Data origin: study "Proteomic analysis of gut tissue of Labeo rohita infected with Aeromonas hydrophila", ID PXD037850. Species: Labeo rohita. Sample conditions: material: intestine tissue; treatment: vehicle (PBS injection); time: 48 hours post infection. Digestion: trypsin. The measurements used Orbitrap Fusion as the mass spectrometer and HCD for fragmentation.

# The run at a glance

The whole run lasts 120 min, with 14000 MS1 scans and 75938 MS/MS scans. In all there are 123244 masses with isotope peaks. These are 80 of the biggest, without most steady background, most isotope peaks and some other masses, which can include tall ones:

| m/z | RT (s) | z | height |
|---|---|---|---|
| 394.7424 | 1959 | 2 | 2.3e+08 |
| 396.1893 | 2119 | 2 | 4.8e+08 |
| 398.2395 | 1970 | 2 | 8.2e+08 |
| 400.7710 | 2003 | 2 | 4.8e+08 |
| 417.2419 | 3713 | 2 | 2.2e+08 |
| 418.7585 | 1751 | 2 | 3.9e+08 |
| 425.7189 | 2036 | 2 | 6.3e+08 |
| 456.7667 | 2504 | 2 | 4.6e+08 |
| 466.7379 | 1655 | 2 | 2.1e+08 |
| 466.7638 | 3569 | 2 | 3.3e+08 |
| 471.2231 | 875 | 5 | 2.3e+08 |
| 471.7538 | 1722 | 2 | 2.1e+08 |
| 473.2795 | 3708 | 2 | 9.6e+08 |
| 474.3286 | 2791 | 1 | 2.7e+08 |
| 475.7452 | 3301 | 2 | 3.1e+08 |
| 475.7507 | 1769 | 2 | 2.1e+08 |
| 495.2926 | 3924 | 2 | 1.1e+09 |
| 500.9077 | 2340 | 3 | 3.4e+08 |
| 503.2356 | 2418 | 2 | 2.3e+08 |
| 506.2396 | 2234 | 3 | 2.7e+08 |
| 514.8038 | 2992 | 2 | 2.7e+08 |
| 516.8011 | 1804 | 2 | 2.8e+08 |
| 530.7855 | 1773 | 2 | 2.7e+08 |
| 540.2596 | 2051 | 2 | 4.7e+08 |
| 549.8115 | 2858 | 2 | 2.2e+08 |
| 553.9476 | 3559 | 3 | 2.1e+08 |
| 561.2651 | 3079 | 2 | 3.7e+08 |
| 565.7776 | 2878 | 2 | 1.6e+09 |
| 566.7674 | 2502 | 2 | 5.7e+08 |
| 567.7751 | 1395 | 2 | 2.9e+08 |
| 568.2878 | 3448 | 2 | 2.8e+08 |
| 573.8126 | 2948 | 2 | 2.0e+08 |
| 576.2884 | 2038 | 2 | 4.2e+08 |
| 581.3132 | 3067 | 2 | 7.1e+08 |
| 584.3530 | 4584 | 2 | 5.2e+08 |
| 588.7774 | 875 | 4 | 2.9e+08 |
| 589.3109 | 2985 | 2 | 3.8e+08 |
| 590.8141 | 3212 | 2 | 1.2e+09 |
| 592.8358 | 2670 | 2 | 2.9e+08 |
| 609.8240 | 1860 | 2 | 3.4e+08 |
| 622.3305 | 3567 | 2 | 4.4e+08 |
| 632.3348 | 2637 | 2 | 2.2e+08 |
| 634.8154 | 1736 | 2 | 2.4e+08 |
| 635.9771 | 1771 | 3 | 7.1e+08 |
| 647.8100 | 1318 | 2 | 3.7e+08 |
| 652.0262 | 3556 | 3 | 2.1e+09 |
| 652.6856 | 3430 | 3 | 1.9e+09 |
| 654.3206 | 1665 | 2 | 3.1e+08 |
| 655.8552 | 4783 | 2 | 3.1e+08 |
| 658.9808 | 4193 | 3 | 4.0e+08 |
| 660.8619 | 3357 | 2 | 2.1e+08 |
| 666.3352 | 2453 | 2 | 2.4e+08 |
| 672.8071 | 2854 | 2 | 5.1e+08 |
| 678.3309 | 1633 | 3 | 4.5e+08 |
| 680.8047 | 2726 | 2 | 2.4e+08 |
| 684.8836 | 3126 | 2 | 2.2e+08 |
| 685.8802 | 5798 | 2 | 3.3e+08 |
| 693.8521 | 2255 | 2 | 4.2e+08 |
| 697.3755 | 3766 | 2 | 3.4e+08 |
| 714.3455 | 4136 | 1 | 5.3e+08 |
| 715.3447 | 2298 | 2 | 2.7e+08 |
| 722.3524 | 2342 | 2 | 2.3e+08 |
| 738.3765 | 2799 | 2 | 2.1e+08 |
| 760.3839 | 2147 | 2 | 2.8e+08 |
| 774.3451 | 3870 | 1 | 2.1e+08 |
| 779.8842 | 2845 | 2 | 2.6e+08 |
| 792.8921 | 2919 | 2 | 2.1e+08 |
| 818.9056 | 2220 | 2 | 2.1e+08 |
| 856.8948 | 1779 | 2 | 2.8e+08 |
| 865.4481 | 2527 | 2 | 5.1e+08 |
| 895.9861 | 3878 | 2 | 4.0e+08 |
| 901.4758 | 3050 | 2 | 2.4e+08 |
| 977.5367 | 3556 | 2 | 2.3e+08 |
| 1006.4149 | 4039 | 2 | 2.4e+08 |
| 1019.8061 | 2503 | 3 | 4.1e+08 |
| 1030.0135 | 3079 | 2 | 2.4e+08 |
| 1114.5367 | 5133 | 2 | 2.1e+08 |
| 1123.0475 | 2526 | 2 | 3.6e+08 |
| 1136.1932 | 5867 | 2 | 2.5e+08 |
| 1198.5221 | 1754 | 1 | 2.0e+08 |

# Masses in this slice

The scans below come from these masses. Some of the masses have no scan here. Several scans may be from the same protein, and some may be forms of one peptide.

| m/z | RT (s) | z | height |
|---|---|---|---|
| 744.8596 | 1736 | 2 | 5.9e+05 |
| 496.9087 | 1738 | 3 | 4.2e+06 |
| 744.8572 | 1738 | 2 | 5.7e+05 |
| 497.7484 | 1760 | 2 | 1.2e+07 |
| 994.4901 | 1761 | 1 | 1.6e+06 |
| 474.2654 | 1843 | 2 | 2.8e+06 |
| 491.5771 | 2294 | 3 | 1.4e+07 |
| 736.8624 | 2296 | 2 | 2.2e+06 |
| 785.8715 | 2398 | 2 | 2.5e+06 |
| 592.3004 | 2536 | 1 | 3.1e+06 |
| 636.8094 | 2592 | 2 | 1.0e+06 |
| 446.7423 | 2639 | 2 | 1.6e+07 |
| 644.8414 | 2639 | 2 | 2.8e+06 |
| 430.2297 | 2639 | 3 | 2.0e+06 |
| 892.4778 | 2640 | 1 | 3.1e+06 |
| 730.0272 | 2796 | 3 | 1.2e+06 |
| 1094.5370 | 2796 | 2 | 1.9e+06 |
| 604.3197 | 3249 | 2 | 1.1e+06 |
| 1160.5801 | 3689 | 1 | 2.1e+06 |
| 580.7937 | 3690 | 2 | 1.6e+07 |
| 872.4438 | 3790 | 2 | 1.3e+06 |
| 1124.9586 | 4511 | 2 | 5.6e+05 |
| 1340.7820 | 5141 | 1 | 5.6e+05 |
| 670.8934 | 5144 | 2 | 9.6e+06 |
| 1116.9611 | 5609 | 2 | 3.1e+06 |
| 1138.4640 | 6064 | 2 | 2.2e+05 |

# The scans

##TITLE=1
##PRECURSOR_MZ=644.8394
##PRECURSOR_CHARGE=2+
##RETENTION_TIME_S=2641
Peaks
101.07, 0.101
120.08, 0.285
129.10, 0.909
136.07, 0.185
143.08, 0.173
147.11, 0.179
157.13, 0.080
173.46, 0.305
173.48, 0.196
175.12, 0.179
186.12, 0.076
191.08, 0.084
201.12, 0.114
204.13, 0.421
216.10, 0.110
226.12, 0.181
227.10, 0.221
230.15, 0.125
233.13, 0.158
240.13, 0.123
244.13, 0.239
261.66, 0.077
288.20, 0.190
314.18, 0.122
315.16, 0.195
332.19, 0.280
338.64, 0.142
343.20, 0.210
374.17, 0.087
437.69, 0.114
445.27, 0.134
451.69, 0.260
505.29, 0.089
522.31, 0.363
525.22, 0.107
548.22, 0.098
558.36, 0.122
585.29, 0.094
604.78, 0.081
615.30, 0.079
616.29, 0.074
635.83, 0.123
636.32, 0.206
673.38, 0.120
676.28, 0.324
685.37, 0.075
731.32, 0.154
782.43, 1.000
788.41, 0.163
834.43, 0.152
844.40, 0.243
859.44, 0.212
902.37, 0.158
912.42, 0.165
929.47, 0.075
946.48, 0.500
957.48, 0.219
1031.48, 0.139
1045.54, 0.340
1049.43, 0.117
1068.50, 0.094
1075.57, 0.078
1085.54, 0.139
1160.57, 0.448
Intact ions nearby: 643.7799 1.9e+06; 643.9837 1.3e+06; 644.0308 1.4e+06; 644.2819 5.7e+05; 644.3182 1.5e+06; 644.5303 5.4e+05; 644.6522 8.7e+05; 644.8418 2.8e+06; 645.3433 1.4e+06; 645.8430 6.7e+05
Call: KDVSADDLLQGK
Conf.: almost certain, 99%
Fragment assignments:
* 101.07 = Q immonium
* 129.10 = y1-18
* 147.11 = y1
* 186.12 = y2-18
* 204.13 = y2
* 226.12 = b2-18
* 227.10 = b2-17
* 244.13 = b2
* 314.18 = y3-18
* 315.16 = y3-17
* 332.19 = y3
* 343.20 = b3
* 445.27 = y4
* 558.36 = y5
* 616.29 = b6
* 635.83 = prec-18(2+)
* 636.32 = prec-17(2+)
* 673.38 = y6
* 731.32 = b7
* 788.41 = y7
* 844.40 = b8
* 859.44 = y8
* 946.48 = y9
* 957.48 = b9
* 1045.54 = y10
* 1085.54 = b10
* 1160.57 = y11

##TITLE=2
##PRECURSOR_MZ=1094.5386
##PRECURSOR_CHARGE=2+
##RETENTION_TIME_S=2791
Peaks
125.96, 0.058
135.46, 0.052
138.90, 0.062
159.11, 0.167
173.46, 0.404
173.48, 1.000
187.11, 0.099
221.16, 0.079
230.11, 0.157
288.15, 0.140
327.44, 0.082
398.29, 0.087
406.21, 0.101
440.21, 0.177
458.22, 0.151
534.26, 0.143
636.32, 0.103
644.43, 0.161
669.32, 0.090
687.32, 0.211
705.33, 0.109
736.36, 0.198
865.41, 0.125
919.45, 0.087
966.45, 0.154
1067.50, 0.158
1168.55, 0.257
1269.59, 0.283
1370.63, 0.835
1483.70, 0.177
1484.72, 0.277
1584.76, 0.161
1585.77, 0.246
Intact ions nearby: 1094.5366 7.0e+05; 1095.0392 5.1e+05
Call: SVTSTQTITTTTTETTQMQK
Conf.: almost certain, 99%
Fragment assignments:
* 159.11 = a2
* 187.11 = b2
* 230.11 = internal-TQ
* 288.15 = b3
* 406.21 = y3
* 458.22 = b5-18
* 534.26 = y4
* 687.32 = b7-18
* 705.33 = b7
* 736.36 = y6
* 865.41 = y7
* 919.45 = b9
* 966.45 = y8
* 1067.50 = y9
* 1168.55 = y10
* 1269.59 = y11
* 1370.63 = y12
* 1483.70 = y13
* 1584.76 = y14
* 1585.77 = y14 iso1

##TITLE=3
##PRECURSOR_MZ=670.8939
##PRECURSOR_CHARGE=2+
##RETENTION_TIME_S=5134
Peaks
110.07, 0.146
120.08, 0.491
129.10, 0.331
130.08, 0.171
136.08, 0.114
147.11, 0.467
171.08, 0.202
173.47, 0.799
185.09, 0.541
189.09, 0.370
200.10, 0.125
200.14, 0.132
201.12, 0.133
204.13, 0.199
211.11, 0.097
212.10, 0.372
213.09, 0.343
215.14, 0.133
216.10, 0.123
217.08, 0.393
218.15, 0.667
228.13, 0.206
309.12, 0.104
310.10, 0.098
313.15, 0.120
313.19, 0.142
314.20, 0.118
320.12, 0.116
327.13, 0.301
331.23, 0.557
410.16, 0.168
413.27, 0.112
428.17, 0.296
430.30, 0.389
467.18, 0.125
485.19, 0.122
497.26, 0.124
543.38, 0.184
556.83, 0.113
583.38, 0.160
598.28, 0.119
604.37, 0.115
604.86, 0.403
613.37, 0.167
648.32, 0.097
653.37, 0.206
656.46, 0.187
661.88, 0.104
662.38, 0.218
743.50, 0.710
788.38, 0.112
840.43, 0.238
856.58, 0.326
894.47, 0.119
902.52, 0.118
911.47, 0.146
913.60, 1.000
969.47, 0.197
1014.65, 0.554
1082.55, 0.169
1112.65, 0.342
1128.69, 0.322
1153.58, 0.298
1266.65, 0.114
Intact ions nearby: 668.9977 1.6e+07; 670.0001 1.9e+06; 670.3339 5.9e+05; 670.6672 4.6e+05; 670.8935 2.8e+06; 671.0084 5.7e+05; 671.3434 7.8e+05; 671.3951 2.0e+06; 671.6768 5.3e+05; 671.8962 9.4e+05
Call: DPNTGLSLLVIAK
Conf.: almost certain, 99%
Fragment assignments:
* 129.10 = y1-18
* 130.08 = y1-17
* 147.11 = y1
* 185.09 = a2
* 200.14 = y2-18
* 201.12 = y2-17
* 212.10 = internal-PN
* 213.09 = b2
* 216.10 = internal-NT
* 218.15 = y2
* 309.12 = b3-18
* 310.10 = b3-17
* 313.15 = internal-PNT
* 314.20 = y3-17
* 327.13 = b3
* 331.23 = y3
* 410.16 = b4-18
* 413.27 = y4-17
* 428.17 = b4
* 430.30 = y4
* 467.18 = b5-18
* 485.19 = b5
* 543.38 = y5
* 598.28 = b6
* 604.37 = y12-18(2+)
* 604.86 = y12-17(2+)
* 613.37 = y12(2+)
* 656.46 = y6
* 661.88 = prec-18(2+)
* 662.38 = prec-17(2+)
* 743.50 = y7
* 856.58 = y8
* 911.47 = b9
* 913.60 = y9
* 1014.65 = y10
* 1128.69 = y11
Likely co-fragmented peptide: SESEIAQIALETLEGHQR [z=3] - b2 217.08, y4 497.26, y7 840.43, y8 969.47, y9 1082.55, y10 1153.58

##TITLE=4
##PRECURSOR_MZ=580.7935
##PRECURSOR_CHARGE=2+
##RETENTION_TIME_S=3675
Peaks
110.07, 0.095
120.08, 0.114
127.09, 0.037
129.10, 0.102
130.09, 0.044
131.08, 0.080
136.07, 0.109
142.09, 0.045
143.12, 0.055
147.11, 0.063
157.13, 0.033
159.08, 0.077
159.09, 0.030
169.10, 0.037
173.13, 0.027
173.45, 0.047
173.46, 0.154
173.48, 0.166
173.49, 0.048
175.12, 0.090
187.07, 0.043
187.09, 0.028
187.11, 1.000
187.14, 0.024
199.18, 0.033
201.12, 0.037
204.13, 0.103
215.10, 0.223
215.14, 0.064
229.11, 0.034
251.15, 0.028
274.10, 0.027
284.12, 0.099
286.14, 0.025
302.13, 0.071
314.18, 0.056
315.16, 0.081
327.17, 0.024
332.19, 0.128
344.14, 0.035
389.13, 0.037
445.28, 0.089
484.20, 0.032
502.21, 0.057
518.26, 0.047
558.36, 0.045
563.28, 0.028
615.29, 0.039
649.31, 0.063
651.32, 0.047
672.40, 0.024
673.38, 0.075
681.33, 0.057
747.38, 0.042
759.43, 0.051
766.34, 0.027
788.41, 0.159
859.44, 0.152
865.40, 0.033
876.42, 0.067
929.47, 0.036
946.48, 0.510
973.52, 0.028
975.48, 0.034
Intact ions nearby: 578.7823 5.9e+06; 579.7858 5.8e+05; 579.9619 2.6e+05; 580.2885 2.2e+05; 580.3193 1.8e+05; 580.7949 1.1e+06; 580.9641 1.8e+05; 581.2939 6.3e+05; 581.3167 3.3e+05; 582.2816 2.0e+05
Against scan 1, the neutral mass is about 128.09 Da lighter. The peaks in common include scan 1's y2, y3, y4, y5, y6, y7, y8 and y9. Shifted by that mass: that scan's b3 to 215.10 (b2 here).
Call: DVSADDLLQGK
Conf.: almost certain, 99%
Fragment assignments:
* 129.10 = y1-18
* 130.09 = y1-17
* 131.08 = internal-SA-28
* 147.11 = y1
* 159.08 = internal-SA
* 187.07 = internal-AD
* 187.11 = a2
* 201.12 = internal-DL-28
* 204.13 = y2
* 215.10 = b2
* 229.11 = internal-DL
* 274.10 = internal-SAD
* 284.12 = b3-18
* 302.13 = b3
* 314.18 = y3-18
* 315.16 = y3-17
* 332.19 = y3
* 344.14 = internal-DDL
* 389.13 = internal-SADD
* 445.28 = y4
* 558.36 = y5
* 673.38 = y6
* 788.41 = y7
* 859.44 = y8
* 946.48 = y9

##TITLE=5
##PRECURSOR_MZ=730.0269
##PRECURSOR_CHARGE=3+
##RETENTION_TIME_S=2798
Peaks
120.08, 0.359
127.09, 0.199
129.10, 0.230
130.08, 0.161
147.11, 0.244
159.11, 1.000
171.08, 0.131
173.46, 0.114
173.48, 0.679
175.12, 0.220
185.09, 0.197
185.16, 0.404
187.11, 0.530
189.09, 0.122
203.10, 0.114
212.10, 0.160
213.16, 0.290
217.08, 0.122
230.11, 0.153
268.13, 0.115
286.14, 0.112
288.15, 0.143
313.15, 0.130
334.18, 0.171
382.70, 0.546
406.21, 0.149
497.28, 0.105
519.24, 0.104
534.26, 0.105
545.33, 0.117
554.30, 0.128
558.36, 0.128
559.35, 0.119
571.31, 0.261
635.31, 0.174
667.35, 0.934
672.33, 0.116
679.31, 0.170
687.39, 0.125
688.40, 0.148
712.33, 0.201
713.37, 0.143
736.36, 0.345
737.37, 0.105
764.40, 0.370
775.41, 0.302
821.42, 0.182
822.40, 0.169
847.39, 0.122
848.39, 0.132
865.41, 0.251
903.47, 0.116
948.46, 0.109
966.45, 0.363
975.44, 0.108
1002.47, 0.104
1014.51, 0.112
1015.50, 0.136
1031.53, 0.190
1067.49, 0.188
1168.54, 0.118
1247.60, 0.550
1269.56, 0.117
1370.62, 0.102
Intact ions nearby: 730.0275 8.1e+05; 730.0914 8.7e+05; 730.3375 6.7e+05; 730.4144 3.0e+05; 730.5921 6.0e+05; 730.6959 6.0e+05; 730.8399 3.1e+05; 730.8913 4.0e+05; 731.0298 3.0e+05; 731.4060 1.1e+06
Same neutral mass as scan 2, at another charge and at about the same time. The peaks in common include scan 2's y3, y4, y6, y7, y8, y9, y10 and y12.
Call: SVTSTQTITTTTTETTQMQK
Conf.: almost certain, 99%
Fragment assignments:
* 129.10 = y1-18
* 130.08 = y1-17
* 147.11 = y1
* 159.11 = a2
* 187.11 = b2
* 288.15 = b3
* 406.21 = y3
* 534.26 = y4
* 736.36 = y6
* 847.39 = y7-18
* 848.39 = y15-17(2+)
* 865.41 = y7
* 966.45 = y8
* 1067.49 = y9
* 1168.54 = y10
* 1370.62 = y12

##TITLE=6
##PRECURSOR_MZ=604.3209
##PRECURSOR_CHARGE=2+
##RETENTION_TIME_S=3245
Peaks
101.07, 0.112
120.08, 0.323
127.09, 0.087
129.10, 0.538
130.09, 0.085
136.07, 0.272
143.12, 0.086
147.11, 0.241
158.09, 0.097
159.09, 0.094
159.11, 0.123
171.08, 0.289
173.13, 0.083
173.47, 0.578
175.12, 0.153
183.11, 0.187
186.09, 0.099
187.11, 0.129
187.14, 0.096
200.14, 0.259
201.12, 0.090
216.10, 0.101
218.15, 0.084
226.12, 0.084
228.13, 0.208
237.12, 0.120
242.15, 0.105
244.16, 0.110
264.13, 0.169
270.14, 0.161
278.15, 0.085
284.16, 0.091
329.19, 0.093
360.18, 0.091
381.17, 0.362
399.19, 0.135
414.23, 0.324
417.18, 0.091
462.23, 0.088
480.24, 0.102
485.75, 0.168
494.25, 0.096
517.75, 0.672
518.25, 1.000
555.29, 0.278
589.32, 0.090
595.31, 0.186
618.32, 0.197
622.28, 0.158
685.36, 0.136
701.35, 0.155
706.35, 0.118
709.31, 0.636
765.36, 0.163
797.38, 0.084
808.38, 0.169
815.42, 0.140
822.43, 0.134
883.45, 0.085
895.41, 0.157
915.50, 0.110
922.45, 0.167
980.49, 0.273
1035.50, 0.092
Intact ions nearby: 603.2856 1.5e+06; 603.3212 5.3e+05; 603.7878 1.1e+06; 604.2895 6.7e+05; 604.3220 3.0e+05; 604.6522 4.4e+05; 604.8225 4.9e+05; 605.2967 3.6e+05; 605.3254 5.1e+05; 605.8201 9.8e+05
Call: QVSASQLFEAK
Conf.: almost certain, 99%
Fragment assignments:
* 101.07 = a1
* 120.08 = F immonium
* 129.10 = y1-18
* 130.09 = y1-17
* 147.11 = y1
* 200.14 = a2
* 201.12 = y2-17
* 218.15 = y2
* 228.13 = b2
* 494.25 = y4
* 595.31 = prec-18(2+)
* 822.43 = y7
* 980.49 = y9

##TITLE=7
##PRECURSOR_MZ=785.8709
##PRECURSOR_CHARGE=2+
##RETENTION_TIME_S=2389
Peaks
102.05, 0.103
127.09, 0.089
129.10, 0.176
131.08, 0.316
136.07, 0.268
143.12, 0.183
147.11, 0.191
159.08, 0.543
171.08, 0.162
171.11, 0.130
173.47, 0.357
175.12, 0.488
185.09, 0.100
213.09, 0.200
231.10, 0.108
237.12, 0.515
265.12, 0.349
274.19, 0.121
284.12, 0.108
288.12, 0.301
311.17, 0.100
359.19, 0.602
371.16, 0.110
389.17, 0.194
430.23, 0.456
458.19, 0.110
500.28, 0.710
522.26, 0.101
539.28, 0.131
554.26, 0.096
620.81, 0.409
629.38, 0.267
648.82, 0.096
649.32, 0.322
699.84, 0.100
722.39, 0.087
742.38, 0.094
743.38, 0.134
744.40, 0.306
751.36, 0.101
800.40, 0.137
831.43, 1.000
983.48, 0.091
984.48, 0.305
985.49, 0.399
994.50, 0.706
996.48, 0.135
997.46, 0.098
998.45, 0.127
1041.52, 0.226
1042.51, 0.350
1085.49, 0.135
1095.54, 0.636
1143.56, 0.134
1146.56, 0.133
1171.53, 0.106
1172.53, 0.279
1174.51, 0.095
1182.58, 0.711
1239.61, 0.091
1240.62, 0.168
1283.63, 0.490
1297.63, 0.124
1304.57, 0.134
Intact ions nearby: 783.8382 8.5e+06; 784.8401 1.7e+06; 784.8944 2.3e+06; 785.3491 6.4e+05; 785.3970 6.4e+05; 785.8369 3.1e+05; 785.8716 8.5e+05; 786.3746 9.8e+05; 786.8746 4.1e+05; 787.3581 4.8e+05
Call: SAETSTYSDNQIVR
Conf.: almost certain, 99%
Fragment assignments:
* 102.05 = E immonium
* 131.08 = a2
* 136.07 = Y immonium
* 159.08 = b2
* 175.12 = y1
* 213.09 = internal-ET-18
* 231.10 = internal-ET
* 237.12 = internal-TY-28
* 265.12 = internal-TY
* 274.19 = y2
* 288.12 = b3
* 371.16 = b4-18
* 389.17 = b4
* 458.19 = b5-18
* 539.28 = y9-18(2+)
* 629.38 = y5
* 744.40 = y6
* 831.43 = y7
* 994.50 = y8
* 1095.54 = y9
* 1182.58 = y10
* 1283.63 = y11

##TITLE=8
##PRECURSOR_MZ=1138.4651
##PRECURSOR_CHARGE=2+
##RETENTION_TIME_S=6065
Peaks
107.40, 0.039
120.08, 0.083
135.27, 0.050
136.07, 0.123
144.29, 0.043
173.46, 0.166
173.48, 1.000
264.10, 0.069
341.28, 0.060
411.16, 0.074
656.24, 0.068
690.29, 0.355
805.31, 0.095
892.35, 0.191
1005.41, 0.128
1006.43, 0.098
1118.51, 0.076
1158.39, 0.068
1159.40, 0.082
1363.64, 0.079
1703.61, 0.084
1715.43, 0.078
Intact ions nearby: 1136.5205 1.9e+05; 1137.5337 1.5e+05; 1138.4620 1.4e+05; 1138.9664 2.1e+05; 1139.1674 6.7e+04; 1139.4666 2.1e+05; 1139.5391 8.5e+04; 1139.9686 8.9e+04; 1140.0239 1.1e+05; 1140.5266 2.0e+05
Call: (carb)-GYFDEEMNEILSDPDDDTK
Conf.: less likely, 35%
Fragment assignments:
* 120.08 = F immonium
* 136.07 = Y immonium
* 264.10 = b2
* 411.16 = b3
* 690.29 = y6
* 805.31 = y7
* 892.35 = y8
* 1005.41 = y9
* 1118.51 = y10
* 1158.39 = b9

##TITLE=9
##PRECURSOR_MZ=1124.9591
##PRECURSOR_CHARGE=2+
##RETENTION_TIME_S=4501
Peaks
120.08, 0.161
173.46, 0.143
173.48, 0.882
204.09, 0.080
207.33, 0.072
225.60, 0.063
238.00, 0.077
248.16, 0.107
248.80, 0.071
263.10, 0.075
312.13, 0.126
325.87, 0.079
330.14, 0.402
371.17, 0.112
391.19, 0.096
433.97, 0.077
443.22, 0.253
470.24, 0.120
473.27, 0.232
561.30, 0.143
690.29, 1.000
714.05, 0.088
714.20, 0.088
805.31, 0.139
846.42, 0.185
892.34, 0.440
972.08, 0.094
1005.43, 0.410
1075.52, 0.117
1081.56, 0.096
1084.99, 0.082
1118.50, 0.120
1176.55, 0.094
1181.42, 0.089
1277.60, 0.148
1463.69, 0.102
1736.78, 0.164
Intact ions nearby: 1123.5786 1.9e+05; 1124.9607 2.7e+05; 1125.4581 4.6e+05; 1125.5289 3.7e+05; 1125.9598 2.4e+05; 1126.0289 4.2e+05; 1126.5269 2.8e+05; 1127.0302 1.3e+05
Call: GYFDEEM(ox)NEILSDPDDDTK
Conf.: highly likely, 90%
Fragment assignments:
* 120.08 = F immonium
* 248.16 = y2
* 690.29 = y6
* 805.31 = y7
* 892.34 = y8
* 1005.43 = y9
* 1118.50 = y10

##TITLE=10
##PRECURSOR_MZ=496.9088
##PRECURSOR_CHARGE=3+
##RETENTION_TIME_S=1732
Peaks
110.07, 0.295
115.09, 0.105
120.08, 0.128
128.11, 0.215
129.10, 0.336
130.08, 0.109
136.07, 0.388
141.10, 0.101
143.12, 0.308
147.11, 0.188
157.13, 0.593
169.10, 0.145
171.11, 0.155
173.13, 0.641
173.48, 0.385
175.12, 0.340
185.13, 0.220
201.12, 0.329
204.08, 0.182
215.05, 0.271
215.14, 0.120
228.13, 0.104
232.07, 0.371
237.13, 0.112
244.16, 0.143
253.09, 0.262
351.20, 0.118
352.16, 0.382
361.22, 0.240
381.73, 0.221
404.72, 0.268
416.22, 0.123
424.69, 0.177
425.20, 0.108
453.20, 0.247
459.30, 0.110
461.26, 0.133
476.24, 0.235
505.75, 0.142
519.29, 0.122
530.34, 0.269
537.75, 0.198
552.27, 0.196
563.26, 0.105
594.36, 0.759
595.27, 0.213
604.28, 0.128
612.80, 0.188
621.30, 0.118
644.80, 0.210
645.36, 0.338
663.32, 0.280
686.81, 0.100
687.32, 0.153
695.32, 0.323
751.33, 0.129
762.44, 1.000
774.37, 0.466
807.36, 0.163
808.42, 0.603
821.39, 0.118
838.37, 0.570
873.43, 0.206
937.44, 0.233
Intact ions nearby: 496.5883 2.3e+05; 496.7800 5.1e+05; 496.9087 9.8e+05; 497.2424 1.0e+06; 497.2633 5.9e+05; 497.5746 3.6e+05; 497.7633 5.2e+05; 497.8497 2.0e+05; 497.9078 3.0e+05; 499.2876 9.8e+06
Call: VTVDHVSQM(ox)DSVR
Conf.: almost certain, 99%
Fragment assignments:
* 110.07 = H immonium
* 173.13 = a2
* 175.12 = y1
* 201.12 = b2
* 352.16 = internal-VDH
* 361.22 = y3
* 453.20 = internal-TVDH
* 476.24 = y4
* 505.75 = y9-64(2+)
* 537.75 = y9(2+)
* 552.27 = b5
* 563.26 = y10-64(2+)
* 595.27 = y10(2+)
* 612.80 = y11-64(2+)
* 644.80 = y11(2+)
* 663.32 = y12-64(2+)
* 686.81 = y12-17(2+)
* 695.32 = y12(2+)
* 751.33 = y6
* 774.37 = y7-64
* 838.37 = y7
* 937.44 = y8

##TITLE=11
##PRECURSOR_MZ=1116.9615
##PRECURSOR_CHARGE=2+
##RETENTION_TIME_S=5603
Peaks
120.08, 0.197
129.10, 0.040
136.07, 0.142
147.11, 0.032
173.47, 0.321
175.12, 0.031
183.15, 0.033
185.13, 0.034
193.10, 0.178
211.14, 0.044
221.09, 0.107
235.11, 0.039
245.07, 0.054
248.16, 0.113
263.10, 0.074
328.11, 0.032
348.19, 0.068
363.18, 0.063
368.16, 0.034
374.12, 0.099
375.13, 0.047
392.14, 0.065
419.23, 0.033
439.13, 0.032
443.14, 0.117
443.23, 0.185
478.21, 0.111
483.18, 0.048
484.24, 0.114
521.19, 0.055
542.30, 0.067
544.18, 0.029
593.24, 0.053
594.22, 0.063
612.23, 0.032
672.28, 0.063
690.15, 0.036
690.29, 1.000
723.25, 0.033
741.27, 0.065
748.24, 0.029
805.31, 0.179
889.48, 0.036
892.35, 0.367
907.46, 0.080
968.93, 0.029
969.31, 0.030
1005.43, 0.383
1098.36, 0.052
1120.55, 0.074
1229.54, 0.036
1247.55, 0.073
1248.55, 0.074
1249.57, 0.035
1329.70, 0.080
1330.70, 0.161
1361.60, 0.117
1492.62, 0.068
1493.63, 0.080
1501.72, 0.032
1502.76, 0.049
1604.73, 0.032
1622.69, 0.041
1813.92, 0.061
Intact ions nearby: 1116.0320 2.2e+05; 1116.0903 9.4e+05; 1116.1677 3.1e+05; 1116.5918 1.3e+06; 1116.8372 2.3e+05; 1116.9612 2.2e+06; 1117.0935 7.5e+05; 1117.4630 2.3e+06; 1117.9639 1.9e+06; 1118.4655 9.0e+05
Against scan 9, this peptide measures about 16.00 Da lighter. The peaks in common include scan 9's y2, y6, y7, y8 and y9.
Call: GYFDEEMNEILSDPDDDTK
Conf.: almost certain, 99%
Fragment assignments:
* 120.08 = F immonium
* 129.10 = y1-18
* 136.07 = Y immonium
* 147.11 = y1
* 193.10 = a2
* 221.09 = b2
* 235.11 = internal-FD-28
* 245.07 = internal-DE
* 248.16 = y2
* 263.10 = internal-FD
* 328.11 = internal-DPD
* 363.18 = y3
* 368.16 = b3
* 374.12 = internal-DEE
* 375.13 = internal-EMN
* 392.14 = internal-FDE
* 443.14 = internal-DPDD
* 478.21 = y4
* 483.18 = b4
* 521.19 = internal-FDEE
* 544.18 = internal-PDDDT
* 593.24 = y5
* 594.22 = b5-18
* 612.23 = b5
* 672.28 = y6-18
* 690.29 = y6
* 723.25 = b6-18
* 741.27 = b6
* 805.31 = y7
* 892.35 = y8
* 1005.43 = y9
* 1098.36 = b9-17
* 1229.54 = y11-18
* 1247.55 = y11
* 1248.55 = y11 iso1
* 1361.60 = y12
* 1492.62 = y13
* 1493.63 = y13 iso1
Likely co-fragmented peptide: IAYAPLTGDPITEFTVVPGNR [z=2] - y1 175.12, b2 185.13, b3 348.19, b4 419.23, y4 443.23, y5 542.30, y8 889.48, y12 1329.70

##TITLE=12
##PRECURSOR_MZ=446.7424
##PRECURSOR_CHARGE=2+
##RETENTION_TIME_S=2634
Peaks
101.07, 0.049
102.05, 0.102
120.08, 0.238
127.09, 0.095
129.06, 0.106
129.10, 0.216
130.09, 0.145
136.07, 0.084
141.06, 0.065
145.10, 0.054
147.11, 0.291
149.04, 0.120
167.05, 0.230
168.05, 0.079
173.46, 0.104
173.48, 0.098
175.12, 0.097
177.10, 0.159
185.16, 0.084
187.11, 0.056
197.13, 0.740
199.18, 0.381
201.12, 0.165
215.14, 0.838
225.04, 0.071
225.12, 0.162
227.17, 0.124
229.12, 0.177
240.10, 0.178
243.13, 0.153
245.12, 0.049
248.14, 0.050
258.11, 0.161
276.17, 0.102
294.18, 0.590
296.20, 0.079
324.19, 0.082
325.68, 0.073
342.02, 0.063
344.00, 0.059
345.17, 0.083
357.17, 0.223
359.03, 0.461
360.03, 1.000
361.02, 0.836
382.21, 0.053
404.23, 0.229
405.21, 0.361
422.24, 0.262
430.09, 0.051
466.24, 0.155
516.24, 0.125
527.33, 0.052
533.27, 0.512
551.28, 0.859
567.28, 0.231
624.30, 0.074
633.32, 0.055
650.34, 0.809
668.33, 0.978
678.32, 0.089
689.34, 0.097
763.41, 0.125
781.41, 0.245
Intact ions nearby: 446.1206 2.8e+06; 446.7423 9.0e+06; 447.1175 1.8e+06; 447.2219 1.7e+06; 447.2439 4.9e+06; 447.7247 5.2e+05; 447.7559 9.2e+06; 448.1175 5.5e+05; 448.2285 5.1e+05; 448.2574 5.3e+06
Call: ELVEQFK
Conf.: highly likely, 95%
Fragment assignments:
* 101.07 = Q immonium
* 102.05 = a1
* 120.08 = F immonium
* 129.10 = y1-18
* 130.09 = y1-17
* 147.11 = y1
* 215.14 = a2
* 225.12 = b2-18
* 243.13 = b2
* 276.17 = y2-18
* 294.18 = y2
* 324.19 = b3-18
* 325.68 = y5(2+)
* 357.17 = internal-VEQ
* 404.23 = y3-18
* 405.21 = y3-17
* 422.24 = y3
* 533.27 = y4-18
* 551.28 = y4
* 633.32 = y5-17
* 650.34 = y5

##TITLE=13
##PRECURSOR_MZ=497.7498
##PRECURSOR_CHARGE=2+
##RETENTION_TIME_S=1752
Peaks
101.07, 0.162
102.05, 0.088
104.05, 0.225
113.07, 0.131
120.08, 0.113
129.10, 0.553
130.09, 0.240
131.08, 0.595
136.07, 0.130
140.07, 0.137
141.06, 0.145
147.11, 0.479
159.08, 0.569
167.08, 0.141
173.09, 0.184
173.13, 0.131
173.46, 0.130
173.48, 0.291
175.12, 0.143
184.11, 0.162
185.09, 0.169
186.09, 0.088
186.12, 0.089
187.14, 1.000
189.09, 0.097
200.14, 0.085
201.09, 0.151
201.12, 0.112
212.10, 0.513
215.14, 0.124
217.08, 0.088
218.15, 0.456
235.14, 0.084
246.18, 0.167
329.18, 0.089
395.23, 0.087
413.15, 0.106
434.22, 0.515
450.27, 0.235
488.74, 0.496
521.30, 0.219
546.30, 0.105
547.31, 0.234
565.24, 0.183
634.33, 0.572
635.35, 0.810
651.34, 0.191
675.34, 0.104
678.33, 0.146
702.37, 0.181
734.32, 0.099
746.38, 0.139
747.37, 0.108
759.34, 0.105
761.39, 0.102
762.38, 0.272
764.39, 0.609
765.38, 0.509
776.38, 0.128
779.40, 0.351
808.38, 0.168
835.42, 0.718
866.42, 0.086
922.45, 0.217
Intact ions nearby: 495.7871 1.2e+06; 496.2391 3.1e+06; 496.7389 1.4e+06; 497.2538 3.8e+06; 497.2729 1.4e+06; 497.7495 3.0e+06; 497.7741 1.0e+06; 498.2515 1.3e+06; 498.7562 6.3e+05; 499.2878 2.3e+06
Call: QTMSISEAK
Conf.: almost certain, 99%
Fragment assignments:
* 101.07 = a1
* 102.05 = E immonium
* 104.05 = M immonium
* 129.10 = y1-18
* 130.09 = y1-17
* 147.11 = y1
* 200.14 = y2-18
* 201.12 = y2-17
* 212.10 = b2-18
* 218.15 = y2
* 329.18 = y3-18
* 434.22 = y4
* 488.74 = prec-18(2+)
* 547.31 = y5
* 634.33 = y6
* 747.37 = y7-18
* 759.34 = b7-18
* 765.38 = y7
* 866.42 = y8

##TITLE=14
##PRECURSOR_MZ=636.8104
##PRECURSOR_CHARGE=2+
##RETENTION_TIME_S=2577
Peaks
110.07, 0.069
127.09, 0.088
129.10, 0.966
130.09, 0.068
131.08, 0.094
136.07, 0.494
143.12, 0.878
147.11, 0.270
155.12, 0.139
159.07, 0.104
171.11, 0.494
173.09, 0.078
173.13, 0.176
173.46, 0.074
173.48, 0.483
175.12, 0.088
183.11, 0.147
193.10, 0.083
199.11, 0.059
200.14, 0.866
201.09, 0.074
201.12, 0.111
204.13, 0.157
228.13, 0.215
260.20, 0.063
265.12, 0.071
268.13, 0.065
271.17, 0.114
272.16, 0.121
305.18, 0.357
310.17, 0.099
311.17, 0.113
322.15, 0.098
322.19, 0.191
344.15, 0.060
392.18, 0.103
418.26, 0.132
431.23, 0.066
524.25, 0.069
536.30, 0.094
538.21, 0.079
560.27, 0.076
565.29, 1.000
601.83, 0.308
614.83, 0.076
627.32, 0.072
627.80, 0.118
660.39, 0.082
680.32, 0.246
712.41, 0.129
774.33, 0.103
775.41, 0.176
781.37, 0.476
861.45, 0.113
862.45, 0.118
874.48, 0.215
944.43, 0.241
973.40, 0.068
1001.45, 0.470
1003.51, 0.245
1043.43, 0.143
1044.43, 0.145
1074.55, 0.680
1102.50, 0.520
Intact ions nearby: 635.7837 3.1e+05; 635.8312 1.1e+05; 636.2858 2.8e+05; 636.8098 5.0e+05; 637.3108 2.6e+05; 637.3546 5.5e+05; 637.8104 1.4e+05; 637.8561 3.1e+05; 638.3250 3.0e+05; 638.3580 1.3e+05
Call: AVTGYTDPYTGK
Conf.: almost certain, 99%
Fragment assignments:
* 129.10 = y1-18
* 130.09 = y1-17
* 131.08 = internal-TG-28
* 136.07 = Y immonium
* 143.12 = a2
* 147.11 = y1
* 159.07 = internal-TG
* 171.11 = b2
* 173.13 = internal-VT-28
* 183.11 = internal-VT-18
* 201.12 = internal-VT
* 204.13 = y2
* 265.12 = internal-YT
* 272.16 = b3
* 305.18 = y3
* 311.17 = b4-18
* 565.29 = y5
* 627.80 = prec-18(2+)
* 680.32 = y6
* 781.37 = y7
* 944.43 = y8
* 1001.45 = y9
* 1102.50 = y10
Likely co-fragmented peptide: AKAEVDEILGTK [z=2] - b2 200.14, b3 271.17, y4 418.26, y6 660.39, y7 775.41, y8 874.48, y10 1074.55

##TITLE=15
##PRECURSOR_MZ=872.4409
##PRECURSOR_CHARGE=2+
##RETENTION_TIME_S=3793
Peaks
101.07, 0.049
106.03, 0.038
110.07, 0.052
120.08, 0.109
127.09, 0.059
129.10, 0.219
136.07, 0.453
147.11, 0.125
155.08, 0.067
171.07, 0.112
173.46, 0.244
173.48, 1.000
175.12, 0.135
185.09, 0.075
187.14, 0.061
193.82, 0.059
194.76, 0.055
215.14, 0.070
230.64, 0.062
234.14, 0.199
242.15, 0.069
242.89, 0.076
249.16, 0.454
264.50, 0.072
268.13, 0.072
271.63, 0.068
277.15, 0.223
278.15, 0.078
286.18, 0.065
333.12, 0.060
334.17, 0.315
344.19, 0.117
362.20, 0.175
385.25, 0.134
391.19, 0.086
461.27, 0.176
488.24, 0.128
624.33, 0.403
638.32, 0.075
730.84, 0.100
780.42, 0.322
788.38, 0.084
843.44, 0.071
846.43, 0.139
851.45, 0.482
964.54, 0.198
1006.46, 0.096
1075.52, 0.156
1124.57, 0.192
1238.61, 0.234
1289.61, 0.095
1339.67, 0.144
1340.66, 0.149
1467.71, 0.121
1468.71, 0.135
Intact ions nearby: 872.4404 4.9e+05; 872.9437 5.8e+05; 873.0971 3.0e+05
Call: YLGATNC(cam)IAGVYVQSK
Conf.: almost certain, 99%
Fragment assignments:
* 101.07 = Q immonium
* 129.10 = y1-18
* 136.07 = Y immonium
* 147.11 = y1
* 234.14 = y2
* 242.15 = internal-LGA
* 249.16 = a2
* 277.15 = b2
* 334.17 = b3
* 344.19 = y3-18
* 362.20 = y3
* 391.19 = internal-YVQ
* 461.27 = y4
* 488.24 = b5-18
* 624.33 = y5
* 780.42 = y7
* 851.45 = y8
* 964.54 = y9
* 1124.57 = y10
* 1238.61 = y11
* 1339.67 = y12
* 1340.66 = y12 iso1
* 1467.71 = y14
* 1468.71 = y14 iso1

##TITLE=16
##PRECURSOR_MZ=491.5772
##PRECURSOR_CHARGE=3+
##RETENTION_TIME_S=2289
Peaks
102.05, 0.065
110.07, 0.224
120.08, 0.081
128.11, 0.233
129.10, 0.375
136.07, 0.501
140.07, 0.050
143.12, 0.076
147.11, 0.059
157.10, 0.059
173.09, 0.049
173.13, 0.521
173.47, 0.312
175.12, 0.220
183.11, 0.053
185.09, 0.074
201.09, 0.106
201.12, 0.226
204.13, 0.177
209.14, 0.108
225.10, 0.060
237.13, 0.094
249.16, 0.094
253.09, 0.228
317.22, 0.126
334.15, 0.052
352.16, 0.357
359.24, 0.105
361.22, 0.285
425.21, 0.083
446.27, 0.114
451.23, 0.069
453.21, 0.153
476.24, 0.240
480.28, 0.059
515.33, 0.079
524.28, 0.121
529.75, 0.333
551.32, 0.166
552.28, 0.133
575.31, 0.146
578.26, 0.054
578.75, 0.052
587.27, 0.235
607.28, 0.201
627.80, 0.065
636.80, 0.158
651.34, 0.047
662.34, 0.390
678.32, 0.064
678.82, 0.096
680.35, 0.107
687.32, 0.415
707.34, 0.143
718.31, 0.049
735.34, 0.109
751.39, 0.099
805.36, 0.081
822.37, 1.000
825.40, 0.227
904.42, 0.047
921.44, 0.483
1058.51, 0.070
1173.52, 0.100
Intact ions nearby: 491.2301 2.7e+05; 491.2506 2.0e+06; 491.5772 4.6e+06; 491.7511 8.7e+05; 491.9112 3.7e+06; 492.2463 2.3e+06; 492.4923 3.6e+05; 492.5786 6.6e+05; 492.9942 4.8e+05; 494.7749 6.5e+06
Against scan 10, this peptide measures about 15.99 Da lighter. Recurring here: that scan's b2, b5, y1, y3 and y4. Shifted by that mass, divided by the ion's charge: that scan's y6 to 735.34, y7 to 822.37, y8 to 921.44, y9(2+) to 529.75, y10(2+) to 587.27.
Call: VTVDHVSQMDSVR
Conf.: almost certain, 99%
Fragment assignments:
* 110.07 = H immonium
* 173.13 = a2
* 175.12 = y1
* 183.11 = b2-18
* 201.12 = b2
* 209.14 = internal-HV-28
* 225.10 = internal-DH-28
* 237.13 = internal-HV
* 253.09 = internal-DH
* 352.16 = internal-VDH
* 361.22 = y3
* 451.23 = internal-VDHV
* 453.21 = internal-TVDH
* 476.24 = y4
* 524.28 = a5
* 529.75 = y9(2+)
* 552.28 = b5
* 578.26 = y10-18(2+)
* 578.75 = y10-17(2+)
* 587.27 = y10(2+)
* 607.28 = y5
* 627.80 = y11-18(2+)
* 636.80 = y11(2+)
* 651.34 = b6
* 678.32 = y12-18(2+)
* 678.82 = y12-17(2+)
* 687.32 = y12(2+)
* 718.31 = y6-17
* 735.34 = y6
* 822.37 = y7
* 904.42 = y8-17
* 921.44 = y8
* 1058.51 = y9
* 1173.52 = y10

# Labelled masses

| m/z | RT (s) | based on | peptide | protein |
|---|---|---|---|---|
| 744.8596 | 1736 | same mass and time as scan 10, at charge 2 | VTVDHVSQM(ox)DSVR | Epiplakin-like protein (A0A498NQT4) |
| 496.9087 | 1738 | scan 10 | VTVDHVSQM(ox)DSVR | Epiplakin-like protein (A0A498NQT4) |
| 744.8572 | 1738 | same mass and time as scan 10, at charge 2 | VTVDHVSQM(ox)DSVR | Epiplakin-like protein (A0A498NQT4) |
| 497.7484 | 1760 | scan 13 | QTMSISEAK | Epiplakin-like protein (A0A498NQT4) |
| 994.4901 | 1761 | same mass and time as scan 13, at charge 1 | QTMSISEAK | Epiplakin-like protein (A0A498NQT4) |
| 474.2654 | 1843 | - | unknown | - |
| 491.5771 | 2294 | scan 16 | VTVDHVSQMDSVR | Epiplakin-like protein (A0A498NQT4) |
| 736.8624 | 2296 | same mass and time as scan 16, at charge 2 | VTVDHVSQMDSVR | Epiplakin-like protein (A0A498NQT4) |
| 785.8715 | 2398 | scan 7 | SAETSTYSDNQIVR | Epiplakin-like protein (A0A498NQT4) |
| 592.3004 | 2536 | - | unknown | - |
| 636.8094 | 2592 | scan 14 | AVTGYTDPYTGK | Epiplakin-like protein (A0A498NQT4) |
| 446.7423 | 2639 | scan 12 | ELVEQFK | Epiplakin-like protein (A0A498NQT4) |
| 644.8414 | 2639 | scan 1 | KDVSADDLLQGK | Epiplakin-like protein (A0A498NQT4) |
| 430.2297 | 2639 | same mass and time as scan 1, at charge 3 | KDVSADDLLQGK | Epiplakin-like protein (A0A498NQT4) |
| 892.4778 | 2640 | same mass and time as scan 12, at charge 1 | ELVEQFK | Epiplakin-like protein (A0A498NQT4) |
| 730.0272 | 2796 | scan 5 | SVTSTQTITTTTTETTQMQK | Epiplakin-like protein (A0A498NQT4) |
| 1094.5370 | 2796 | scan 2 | SVTSTQTITTTTTETTQMQK | Epiplakin-like protein (A0A498NQT4) |
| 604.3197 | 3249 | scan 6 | QVSASQLFEAK | Epiplakin-like protein (A0A498NQT4) |
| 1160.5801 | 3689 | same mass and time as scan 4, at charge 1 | DVSADDLLQGK | Epiplakin-like protein (A0A498NQT4) |
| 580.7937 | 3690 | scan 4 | DVSADDLLQGK | Epiplakin-like protein (A0A498NQT4) |
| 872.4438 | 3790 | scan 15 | YLGATNC(cam)IAGVYVQSK | Epiplakin-like protein (A0A498NQT4) |
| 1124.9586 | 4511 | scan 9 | GYFDEEM(ox)NEILSDPDDDTK | Epiplakin-like protein (A0A498NQT4) |
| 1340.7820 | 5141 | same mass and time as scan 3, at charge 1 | DPNTGLSLLVIAK | Epiplakin-like protein (A0A498NQT4) |
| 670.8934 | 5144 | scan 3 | DPNTGLSLLVIAK | Epiplakin-like protein (A0A498NQT4) |
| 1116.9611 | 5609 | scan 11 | GYFDEEMNEILSDPDDDTK | Epiplakin-like protein (A0A498NQT4) |
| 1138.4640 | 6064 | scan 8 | (carb)-GYFDEEMNEILSDPDDDTK (only a guess) | Epiplakin-like protein (A0A498NQT4), if the peptide is right |

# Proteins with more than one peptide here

- Scans 1, 2, 3, 4, 5, 6, 7, 9, 10, 11, 12, 13, 14, 15 and 16: 12 peptides of Epiplakin-like protein (ROHU_003980, A0A498NQT4). These scans cover residues 1426-1439, 1515-1525, 1554-1569, 1571-1579, 1636-1647, 1696-1714, 1737-1749, 1800-1806, 1827-1846, 1852-1863 and 1878-1890 of its 3008 residues. Scan 8 may belong here too.